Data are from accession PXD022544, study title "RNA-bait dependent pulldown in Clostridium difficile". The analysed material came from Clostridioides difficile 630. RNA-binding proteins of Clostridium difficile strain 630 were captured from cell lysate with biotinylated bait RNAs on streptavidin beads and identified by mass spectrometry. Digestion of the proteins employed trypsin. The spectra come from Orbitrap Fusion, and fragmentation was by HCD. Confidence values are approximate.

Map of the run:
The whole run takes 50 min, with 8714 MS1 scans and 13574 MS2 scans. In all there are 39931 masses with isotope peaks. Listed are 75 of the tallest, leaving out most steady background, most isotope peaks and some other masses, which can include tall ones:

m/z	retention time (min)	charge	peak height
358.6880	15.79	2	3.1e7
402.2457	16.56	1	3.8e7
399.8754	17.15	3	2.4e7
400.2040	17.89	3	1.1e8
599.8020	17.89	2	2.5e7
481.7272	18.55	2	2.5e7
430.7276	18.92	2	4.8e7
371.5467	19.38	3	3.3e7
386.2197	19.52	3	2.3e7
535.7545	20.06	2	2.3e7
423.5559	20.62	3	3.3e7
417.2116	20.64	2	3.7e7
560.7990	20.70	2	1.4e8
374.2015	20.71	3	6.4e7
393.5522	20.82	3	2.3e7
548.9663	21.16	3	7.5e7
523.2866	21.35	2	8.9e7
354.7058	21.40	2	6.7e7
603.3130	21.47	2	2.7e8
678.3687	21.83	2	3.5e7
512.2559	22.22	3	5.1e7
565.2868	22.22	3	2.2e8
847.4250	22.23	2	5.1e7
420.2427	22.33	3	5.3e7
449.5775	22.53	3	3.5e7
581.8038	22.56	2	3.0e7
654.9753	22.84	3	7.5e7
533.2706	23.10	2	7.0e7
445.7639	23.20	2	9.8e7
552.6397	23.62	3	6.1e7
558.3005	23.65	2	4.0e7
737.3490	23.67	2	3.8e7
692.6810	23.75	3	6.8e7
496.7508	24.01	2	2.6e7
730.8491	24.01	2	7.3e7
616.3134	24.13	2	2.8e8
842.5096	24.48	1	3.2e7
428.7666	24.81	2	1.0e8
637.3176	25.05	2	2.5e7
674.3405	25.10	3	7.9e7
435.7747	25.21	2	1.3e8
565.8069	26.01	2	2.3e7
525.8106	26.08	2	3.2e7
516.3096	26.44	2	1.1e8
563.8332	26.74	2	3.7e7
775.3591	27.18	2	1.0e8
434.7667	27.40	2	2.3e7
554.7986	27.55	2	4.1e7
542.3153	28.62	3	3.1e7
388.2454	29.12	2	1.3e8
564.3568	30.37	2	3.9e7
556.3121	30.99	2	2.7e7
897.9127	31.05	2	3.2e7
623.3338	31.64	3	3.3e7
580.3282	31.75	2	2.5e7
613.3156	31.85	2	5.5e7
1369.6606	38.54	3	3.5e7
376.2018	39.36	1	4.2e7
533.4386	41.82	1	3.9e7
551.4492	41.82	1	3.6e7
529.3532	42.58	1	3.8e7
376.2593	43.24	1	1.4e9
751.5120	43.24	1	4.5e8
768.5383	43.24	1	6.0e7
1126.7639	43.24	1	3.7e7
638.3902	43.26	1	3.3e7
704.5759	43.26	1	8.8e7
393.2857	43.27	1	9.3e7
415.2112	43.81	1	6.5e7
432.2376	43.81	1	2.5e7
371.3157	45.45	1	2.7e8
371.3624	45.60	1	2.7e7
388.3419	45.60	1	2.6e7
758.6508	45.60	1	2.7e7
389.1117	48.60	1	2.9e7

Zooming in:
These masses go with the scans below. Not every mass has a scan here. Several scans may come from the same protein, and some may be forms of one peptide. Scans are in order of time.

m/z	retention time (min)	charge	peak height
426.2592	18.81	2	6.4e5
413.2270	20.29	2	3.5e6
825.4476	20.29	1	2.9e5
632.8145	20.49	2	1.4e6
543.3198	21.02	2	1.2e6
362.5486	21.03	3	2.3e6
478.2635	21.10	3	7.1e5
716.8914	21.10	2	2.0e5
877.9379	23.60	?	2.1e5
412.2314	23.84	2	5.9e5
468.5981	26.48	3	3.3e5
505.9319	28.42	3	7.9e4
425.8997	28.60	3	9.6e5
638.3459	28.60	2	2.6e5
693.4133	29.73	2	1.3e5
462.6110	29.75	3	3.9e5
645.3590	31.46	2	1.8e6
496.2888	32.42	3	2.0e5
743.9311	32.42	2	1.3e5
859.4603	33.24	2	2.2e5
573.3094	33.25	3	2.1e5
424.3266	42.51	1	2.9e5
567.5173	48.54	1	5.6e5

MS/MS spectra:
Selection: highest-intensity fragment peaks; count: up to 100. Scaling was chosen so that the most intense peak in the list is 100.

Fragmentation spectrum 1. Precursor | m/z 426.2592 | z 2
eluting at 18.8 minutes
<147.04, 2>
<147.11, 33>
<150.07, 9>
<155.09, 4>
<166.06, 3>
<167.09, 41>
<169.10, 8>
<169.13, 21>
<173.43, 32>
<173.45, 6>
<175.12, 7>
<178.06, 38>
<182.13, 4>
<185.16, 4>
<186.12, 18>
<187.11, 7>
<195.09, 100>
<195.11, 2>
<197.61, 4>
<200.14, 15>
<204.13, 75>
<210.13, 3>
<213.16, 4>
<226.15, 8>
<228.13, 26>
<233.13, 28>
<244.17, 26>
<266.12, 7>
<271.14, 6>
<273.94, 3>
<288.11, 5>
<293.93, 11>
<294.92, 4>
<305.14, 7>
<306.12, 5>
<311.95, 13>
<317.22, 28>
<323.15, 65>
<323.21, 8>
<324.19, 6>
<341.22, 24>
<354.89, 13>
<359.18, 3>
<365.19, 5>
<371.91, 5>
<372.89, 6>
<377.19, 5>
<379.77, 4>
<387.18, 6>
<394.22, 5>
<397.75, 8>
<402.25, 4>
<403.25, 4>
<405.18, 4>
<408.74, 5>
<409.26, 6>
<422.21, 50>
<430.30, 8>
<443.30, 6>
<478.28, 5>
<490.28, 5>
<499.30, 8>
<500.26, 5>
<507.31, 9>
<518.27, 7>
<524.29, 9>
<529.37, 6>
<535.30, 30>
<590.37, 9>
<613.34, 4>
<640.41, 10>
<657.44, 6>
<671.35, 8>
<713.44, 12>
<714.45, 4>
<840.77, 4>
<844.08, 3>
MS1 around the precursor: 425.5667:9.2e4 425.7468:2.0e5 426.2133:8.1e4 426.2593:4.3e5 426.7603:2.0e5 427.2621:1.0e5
Labelled peaks: y1 +K (147.11), y2 +G (204.13), y3 +I (317.22), y4 +L (430.30), y5 +V (529.37), y7(2+) +HQ (397.75), b2 +GH (195.09), b3 +Q (323.15), b4 +V (422.21), b5 +L (535.30), y2-18 (186.12), y2-17 (187.11), y6-17 (640.41), b3-18 (305.14), b3-17 (306.12), b4-17 (405.18), b5-17 (518.27), a2 (167.09), a4 (394.22), a5 (507.31), internal VL-28 (185.16), internal QV-28 (200.14), internal VL (213.16), internal QV (228.13), internal HQ (266.12), internal QVL (341.22), internal HQV (365.19), internal HQVL (478.28)
Rank 1: GHQVLIGK 99%

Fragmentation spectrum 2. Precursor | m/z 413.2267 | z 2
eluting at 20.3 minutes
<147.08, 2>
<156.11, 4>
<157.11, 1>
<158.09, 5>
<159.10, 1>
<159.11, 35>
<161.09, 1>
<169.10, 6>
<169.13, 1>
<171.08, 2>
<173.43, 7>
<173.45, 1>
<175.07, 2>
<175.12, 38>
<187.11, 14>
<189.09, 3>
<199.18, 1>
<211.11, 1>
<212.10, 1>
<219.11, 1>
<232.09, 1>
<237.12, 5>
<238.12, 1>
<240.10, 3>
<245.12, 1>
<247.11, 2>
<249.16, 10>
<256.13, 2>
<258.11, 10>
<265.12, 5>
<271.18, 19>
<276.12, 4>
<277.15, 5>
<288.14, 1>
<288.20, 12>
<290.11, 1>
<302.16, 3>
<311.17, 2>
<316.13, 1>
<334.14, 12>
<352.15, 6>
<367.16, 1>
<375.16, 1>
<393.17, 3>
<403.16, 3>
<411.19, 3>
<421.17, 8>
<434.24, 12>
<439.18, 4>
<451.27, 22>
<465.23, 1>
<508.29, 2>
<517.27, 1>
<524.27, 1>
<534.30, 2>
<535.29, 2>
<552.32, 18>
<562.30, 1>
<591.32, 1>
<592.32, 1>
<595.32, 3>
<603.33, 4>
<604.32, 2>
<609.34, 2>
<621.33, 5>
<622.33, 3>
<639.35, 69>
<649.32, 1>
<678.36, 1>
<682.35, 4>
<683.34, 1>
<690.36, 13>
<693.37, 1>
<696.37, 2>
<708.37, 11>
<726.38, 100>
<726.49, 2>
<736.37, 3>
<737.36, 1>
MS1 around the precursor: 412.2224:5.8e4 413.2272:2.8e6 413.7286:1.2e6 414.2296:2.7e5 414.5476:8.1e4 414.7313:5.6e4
Labelled peaks: y1 +R (175.12), y2 +I (288.20), y3 +Y (451.27), y4 +T (552.32), y5 +S (639.35), y6 +S (726.38), b2 +VS (187.11), y1-18 (157.11), y1-17 (158.09), y2-17 (271.18), y3-17 (434.24), y4-18 (534.30), y4-17 (535.29), y5-18 (621.33), y5-18(2+) (311.17), y6-18 (708.37), b2-18 (169.10), b3-18 (256.13), a2 (159.11), internal SS-28 (147.08), internal ST-28 (161.09), internal ST-18 (171.08), internal SS (175.07), internal ST (189.09), internal TY-28 (237.12), internal TY-18 (247.11), internal YI-28 (249.16), internal SST-18 (258.11), internal TY (265.12), internal SST (276.12), internal YI (277.15), internal STY-18 (334.14), internal STY (352.15), internal SSTY (439.18), internal STYI (465.23), y1-17+i (159.10)
Rank 1: VSSTYIR 99%

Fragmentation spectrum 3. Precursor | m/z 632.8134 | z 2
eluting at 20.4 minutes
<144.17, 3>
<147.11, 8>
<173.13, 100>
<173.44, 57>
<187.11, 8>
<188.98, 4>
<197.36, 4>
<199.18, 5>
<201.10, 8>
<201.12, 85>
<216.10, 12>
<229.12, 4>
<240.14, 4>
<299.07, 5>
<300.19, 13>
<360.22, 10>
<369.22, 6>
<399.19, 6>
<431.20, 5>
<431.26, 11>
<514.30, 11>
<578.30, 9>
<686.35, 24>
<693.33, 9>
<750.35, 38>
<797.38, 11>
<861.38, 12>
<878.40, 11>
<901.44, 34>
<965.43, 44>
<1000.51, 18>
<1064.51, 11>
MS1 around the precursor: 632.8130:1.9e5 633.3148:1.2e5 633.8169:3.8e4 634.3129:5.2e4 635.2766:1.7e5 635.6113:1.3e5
Labelled peaks: y1 +K (147.11), y3 +NV (360.22), y4 +A (431.26), y5 +M(+15.99) (578.30), y6 +D (693.33), y7 +G (750.35), y8 +Q (878.40), y9 +S (965.43), y10 +V (1064.51), b2 +SL (201.12), b3 +V (300.19), y5-64 (514.30), y7-64 (686.35), y8-17 (861.38), y8-17(2+) (431.20), y9-64 (901.44), y10-64 (1000.51), b4-18 (369.22), a2 (173.13), internal VS (187.11), internal SQ (216.10)
Rank 1: SLVSQGDM(+15.99)ANVK 99%

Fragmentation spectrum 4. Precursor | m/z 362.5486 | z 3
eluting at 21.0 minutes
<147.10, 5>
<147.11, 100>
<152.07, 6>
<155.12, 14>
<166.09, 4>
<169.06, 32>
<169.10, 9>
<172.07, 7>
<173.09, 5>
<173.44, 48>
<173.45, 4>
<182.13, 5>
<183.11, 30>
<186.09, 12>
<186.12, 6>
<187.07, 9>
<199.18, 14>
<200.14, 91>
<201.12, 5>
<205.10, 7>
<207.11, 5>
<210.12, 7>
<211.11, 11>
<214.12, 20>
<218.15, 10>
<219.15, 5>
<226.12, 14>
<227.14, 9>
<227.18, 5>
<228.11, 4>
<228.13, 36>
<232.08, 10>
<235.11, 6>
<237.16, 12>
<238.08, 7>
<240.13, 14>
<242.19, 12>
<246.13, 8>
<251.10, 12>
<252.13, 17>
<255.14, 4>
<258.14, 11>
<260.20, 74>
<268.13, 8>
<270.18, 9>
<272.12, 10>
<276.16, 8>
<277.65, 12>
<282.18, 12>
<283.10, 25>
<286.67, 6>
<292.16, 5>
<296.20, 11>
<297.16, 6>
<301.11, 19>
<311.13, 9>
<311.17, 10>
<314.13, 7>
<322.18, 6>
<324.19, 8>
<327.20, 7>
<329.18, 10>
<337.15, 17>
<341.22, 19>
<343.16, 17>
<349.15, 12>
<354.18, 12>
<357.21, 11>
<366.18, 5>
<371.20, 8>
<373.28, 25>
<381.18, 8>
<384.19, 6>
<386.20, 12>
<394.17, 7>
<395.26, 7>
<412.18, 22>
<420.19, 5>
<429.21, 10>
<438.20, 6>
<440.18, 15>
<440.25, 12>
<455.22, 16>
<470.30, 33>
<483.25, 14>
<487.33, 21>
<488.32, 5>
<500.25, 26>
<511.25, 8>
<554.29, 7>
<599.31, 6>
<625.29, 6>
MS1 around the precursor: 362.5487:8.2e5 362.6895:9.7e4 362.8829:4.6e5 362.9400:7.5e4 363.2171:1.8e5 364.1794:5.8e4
Labelled peaks: y1 +K (147.11), y2 +L (260.20), y3 +L (373.28), y4 +N (487.33), b2 +AK (200.14), b3 +E (329.18), b4 +G (386.20), b5 +N (500.25), b6 +V (599.31), y2-18 (242.19), y4-17 (470.30), b2-18 (182.13), b2-17 (183.11), b3-18 (311.17), internal EGN-18 (283.10), internal EGN (301.11), internal VNL (327.20), internal NLL (341.22), internal KEGN (429.21)
Rank 1: AKEGNVNLLK 99%

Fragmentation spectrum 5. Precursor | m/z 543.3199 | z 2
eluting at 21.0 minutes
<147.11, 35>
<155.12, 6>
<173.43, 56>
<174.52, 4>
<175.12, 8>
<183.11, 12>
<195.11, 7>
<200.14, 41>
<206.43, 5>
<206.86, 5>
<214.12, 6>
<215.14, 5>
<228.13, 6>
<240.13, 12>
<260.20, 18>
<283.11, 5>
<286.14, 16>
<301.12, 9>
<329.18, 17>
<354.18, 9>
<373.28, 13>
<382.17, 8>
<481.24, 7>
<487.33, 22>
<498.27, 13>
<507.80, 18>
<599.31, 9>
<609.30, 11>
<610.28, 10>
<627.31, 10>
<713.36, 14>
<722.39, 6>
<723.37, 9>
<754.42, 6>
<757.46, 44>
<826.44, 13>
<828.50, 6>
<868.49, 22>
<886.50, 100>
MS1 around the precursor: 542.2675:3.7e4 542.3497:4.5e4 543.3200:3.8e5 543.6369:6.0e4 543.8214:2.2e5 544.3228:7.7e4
The same neutral mass as scan 4, in a different charge state and at about the same time. Shared peaks include scan 4's b2, b3, b6, y1, y2, y3 and y4.
Labelled peaks: y1 +K (147.11), y2 +L (260.20), y3 +L (373.28), y4 +N (487.33), y7 +GNV (757.46), y8 +E (886.50), y9(2+) +K (507.80), b2 +AK (200.14), b3 +E (329.18), b6 +GNV (599.31), b7 +N (713.36), b8 +L (826.44), y8-18 (868.49), b2-17 (183.11), internal NV (214.12), internal NL (228.13), internal EGN-18 (283.11), internal EGN (301.12)
Rank 1: AKEGNVNLLK 99%

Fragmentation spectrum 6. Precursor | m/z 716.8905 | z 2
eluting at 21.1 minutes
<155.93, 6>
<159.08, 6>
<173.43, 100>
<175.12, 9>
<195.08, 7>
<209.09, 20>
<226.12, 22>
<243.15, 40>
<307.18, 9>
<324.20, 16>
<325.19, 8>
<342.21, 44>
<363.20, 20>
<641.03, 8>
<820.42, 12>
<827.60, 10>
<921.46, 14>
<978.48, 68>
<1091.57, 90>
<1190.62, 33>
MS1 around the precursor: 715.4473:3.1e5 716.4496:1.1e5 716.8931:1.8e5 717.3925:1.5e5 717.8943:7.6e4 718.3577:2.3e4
Labelled peaks: y1 +R (175.12), y3 +ST (363.20), y8 (820.42), y9 +T (921.46), y10 +G (978.48), y11 +I (1091.57), y12 +V (1190.62), b2 +NK (243.15), b3 +V (342.21), b2-17 (226.12), b3-18 (324.20), b3-17 (325.19), internal GT (159.08)
Rank 1: NKVIGTGTALDSTR 99%

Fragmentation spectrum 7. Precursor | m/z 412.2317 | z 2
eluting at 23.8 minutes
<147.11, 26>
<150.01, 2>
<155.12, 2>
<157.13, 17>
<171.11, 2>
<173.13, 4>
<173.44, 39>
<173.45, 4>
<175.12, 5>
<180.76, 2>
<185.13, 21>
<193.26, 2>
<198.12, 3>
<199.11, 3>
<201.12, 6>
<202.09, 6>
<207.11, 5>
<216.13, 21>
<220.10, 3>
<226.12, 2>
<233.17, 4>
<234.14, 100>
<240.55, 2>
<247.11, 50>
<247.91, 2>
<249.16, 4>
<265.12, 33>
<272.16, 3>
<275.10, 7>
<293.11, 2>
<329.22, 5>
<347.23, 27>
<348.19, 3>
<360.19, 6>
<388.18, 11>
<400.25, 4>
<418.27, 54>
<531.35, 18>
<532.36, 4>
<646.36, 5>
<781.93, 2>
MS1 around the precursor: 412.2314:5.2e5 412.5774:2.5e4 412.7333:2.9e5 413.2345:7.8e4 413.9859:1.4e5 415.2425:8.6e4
Labelled peaks: y1 +K (147.11), y2 +S (234.14), y3 +L (347.23), y4 +A (418.27), y5 +I (531.35), b2 +EY (293.11), y2-18 (216.13), y3-18 (329.22), y4-18 (400.25), y4-17(2+) (201.12), b2-18 (275.10), b3-18 (388.18), a2 (265.12), internal IA-28 (157.13), internal IA (185.13), internal ALS (272.16), internal YIA (348.19)
Rank 1: EYIALSK 90%

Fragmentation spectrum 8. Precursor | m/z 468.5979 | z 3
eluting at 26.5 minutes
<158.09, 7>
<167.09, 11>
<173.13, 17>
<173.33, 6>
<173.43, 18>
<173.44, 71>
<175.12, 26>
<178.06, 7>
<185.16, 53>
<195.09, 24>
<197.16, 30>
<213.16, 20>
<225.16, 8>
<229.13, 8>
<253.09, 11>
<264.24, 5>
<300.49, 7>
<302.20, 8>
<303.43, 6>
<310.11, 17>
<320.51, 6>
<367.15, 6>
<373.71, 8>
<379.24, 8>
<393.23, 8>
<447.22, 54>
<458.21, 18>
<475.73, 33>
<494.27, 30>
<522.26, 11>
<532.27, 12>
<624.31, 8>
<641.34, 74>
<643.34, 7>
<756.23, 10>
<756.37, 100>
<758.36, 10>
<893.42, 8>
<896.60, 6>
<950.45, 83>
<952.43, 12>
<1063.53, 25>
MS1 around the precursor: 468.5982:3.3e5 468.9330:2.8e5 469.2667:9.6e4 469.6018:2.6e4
Labelled peaks: y1 +R (175.12), y3 +FA (393.23), y4 +T (494.27), y5 +F (641.34), y6 +D (756.37), y7 +H (893.42), y7(2+) (447.22), y8 +G (950.45), y8(2+) (475.73), y9 +I (1063.53), y9(2+) (532.27), y1-17 (158.09), y2-17 (229.13), y5-17 (624.31), b2-17 (225.16), b7-17(2+) (373.71), internal GH-28 (167.09), internal IV-28 (185.16), internal GH (195.09), internal IV (213.16), internal HD (253.09), internal GHD (310.11)
Rank 1: KIVIGHDFTFAR 99%

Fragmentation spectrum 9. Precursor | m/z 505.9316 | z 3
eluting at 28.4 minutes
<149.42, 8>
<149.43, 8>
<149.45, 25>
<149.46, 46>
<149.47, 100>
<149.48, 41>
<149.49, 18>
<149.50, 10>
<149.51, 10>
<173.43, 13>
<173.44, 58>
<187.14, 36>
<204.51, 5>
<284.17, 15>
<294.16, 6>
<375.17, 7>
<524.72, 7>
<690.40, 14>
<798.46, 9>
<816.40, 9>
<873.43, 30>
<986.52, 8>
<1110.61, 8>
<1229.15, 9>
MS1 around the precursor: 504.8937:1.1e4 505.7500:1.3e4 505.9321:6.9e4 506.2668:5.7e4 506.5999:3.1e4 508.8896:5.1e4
Labelled peaks: y2 +HK (284.17), y7 (816.40), y8 +G (873.43), y9 +I (986.52)
Rank 1: ESVITIGNFDGVHK 90%

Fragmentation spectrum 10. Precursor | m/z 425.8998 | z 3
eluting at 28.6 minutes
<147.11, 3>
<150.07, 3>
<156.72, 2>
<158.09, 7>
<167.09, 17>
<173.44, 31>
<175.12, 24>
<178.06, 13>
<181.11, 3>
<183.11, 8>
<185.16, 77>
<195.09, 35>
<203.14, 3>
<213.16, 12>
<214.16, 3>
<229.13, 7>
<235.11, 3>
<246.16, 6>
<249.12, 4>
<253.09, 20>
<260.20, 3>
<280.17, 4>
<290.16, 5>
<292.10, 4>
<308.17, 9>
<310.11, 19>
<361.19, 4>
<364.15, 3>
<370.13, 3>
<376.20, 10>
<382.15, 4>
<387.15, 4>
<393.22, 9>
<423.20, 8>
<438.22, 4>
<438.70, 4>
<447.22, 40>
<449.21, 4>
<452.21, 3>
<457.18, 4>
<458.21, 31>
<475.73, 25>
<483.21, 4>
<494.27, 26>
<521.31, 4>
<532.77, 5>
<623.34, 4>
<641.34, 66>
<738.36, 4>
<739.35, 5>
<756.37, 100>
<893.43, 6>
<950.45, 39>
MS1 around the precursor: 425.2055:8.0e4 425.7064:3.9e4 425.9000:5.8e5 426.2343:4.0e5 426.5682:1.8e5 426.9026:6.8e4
Compared with scan 8, this peptide measures about 128.09 Da lighter. The peaks in common include scan 8's y3, y4, y5, y6, y7, y7(2+), y8 and y8(2+).
Labelled peaks: y1 +R (175.12), y2 +A (246.16), y3 +F (393.22), y4 +T (494.27), y5 +F (641.34), y6 +D (756.37), y7 +H (893.43), y7(2+) (447.22), y8 +G (950.45), y8(2+) (475.73), b2 +IV (213.16), y1-17 (158.09), y2-17 (229.13), y3-17 (376.20), y6-18 (738.36), y7-17(2+) (438.70), a2 (185.16), internal GH-28 (167.09), internal GH (195.09), internal FT (249.12), internal HD (253.09), internal IGH (308.17), internal GHD (310.11), internal DFT (364.15), internal IGHD (423.20), internal GHDF (457.18)
Rank 1: IVIGHDFTFAR 99%

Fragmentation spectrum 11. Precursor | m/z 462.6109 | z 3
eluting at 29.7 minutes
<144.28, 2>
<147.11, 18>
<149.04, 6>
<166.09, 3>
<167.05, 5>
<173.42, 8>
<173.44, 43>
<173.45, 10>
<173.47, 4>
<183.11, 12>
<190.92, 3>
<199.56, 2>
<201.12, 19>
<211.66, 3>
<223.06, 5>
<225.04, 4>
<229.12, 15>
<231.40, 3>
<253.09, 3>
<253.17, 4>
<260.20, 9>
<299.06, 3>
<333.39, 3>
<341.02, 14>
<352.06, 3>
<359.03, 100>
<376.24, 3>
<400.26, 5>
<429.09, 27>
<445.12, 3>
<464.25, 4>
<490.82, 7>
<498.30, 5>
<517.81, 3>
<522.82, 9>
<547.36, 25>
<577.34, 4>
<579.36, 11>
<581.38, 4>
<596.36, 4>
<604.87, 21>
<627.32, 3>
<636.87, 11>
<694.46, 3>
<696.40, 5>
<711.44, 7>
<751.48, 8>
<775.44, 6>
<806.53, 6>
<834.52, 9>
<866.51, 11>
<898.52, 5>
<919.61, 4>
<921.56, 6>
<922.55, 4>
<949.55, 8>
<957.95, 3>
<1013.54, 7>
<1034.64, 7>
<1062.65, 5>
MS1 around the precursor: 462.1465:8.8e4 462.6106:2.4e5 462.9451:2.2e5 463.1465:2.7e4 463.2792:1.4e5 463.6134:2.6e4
Labelled peaks: y1 +K (147.11), y2 +I (260.20), y4 +GM(+15.99) (464.25), y5 +I (577.34), y7 +PT (775.44), y9(2+) +LR (522.82), y10(2+) +L (579.36), y11(2+) +D (636.87), b2 +LD (229.12), y4-64 (400.26), y7-64 (711.44), y9-64(2+) (490.82), y10-64(2+) (547.36), y11-64(2+) (604.87), a2 (201.12)
Rank 1: LDLLRPTIGM(+15.99)IK 99%

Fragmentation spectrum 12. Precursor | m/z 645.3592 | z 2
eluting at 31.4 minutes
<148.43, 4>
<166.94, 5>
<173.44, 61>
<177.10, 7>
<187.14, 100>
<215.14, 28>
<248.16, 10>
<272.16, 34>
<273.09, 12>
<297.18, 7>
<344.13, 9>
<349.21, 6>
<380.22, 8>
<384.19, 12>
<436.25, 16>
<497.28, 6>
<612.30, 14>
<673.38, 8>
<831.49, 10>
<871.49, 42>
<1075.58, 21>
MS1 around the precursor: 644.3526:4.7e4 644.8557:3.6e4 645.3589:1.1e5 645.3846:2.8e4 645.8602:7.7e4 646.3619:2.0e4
Labelled peaks: y6 (673.38), y8 +PT (871.49), y8(2+) (436.25), y10 +GF (1075.58), b2 +TI (215.14), b3 +G (272.16), a2 (187.14), internal PTAN (384.19), internal PTANID (612.30)
Rank 1: TIGFPTANIDLK 90%

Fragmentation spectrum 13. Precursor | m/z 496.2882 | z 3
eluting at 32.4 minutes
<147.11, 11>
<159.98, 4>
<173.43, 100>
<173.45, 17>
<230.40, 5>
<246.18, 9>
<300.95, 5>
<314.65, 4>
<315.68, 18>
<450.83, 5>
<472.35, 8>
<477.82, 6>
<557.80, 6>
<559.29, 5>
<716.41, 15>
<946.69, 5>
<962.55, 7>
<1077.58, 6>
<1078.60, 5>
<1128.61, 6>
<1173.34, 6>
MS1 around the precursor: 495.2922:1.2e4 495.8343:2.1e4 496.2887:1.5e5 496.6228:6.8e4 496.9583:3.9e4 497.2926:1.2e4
Labelled peaks: y1 +K (147.11), y2 +V (246.18), y4 +IL (472.35), y6 +DE (716.41), y8 +FV (962.55), y9 +D (1077.58), b10 (1128.61), internal PAKDF (559.29)
Rank 1: IPAKDFVDEILVK 99%

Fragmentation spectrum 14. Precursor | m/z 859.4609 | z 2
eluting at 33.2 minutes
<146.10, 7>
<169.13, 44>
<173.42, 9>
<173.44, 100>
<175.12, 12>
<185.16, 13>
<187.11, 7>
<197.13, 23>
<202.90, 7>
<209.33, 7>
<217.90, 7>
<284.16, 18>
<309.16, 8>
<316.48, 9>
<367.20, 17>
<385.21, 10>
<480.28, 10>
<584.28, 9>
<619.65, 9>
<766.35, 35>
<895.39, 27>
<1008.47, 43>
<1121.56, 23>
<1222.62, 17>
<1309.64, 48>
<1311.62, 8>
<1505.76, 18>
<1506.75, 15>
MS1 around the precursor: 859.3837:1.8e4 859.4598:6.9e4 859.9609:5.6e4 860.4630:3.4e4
Labelled peaks: y1 +R (175.12), y6 (766.35), y7 +E (895.39), y8 +L (1008.47), y9 +L (1121.56), y10 +T (1222.62), y11 +S (1309.64), y13 +PV (1505.76), a2 (185.16), internal PV-28 (169.13), internal VS (187.11), internal PV (197.13), internal PVS (284.16), internal PVST (385.21)
Rank 1: VLPVSTLLEGQYNER 99%

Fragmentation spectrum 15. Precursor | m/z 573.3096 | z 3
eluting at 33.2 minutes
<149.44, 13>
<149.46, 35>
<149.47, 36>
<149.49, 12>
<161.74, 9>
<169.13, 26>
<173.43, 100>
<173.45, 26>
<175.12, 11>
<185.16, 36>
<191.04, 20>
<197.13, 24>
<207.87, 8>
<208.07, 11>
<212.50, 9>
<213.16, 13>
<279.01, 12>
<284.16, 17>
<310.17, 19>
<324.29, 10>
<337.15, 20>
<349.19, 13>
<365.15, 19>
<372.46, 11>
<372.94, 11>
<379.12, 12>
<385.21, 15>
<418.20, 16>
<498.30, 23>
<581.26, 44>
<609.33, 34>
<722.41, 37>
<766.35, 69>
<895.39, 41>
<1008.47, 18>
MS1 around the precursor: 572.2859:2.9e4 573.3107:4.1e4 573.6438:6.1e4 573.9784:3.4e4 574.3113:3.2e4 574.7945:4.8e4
Same neutral mass as scan 14, in a different charge state and at about the same time. The peaks in common include that scan's y1, y6, y7 and y8.
Labelled peaks: y1 +R (175.12), y3 +NE (418.20), y4 +Y (581.26), y6 +GQ (766.35), y7 +E (895.39), y8 +L (1008.47), b2 +VL (213.16), a2 (185.16), internal PVS (284.16), internal PVST (385.21)
Rank 1: VLPVSTLLEGQYNER 99%

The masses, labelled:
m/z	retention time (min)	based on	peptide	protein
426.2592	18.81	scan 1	GHQVLIGK	ribC
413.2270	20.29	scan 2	VSSTYIR	ribC
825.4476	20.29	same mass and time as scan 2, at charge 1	VSSTYIR	ribC
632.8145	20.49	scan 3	SLVSQGDM(+15.99)ANVK	ribC
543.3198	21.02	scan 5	AKEGNVNLLK	ribC
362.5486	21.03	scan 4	AKEGNVNLLK	ribC
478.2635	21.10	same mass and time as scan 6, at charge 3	NKVIGTGTALDSTR	ldh
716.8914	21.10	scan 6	NKVIGTGTALDSTR	ldh
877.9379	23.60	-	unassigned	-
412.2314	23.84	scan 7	EYIALSK	ldh
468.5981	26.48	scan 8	KIVIGHDFTFAR	ribC
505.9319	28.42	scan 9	ESVITIGNFDGVHK	ribC
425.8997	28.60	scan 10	IVIGHDFTFAR	ribC
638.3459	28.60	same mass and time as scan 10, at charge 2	IVIGHDFTFAR	ribC
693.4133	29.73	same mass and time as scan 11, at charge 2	LDLLRPTIGM(+15.99)IK	ldh
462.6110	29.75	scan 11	LDLLRPTIGM(+15.99)IK	ldh
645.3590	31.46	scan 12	TIGFPTANIDLK	ribC
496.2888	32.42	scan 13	IPAKDFVDEILVK	ribC
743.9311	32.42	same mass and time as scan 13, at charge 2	IPAKDFVDEILVK	ribC
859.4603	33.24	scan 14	VLPVSTLLEGQYNER	ldh
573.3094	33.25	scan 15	VLPVSTLLEGQYNER	ldh
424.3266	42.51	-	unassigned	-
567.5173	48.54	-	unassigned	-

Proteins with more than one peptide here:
- Scans 1, 2, 3, 4, 5, 8, 9, 10, 12 and 13: 9 peptides of Riboflavin biosynthesis protein (ribC, Q18BI2). These scans cover residues 15-36, 99-111, 117-138, 161-179 and 201-212 of its 309 residues.
- Scans 6, 7, 11, 14 and 15: 4 peptides of L-lactate dehydrogenase (ldh, Q185V1). These scans cover residues 97-108, 146-159, 260-274 and 314-320 of its 322 residues.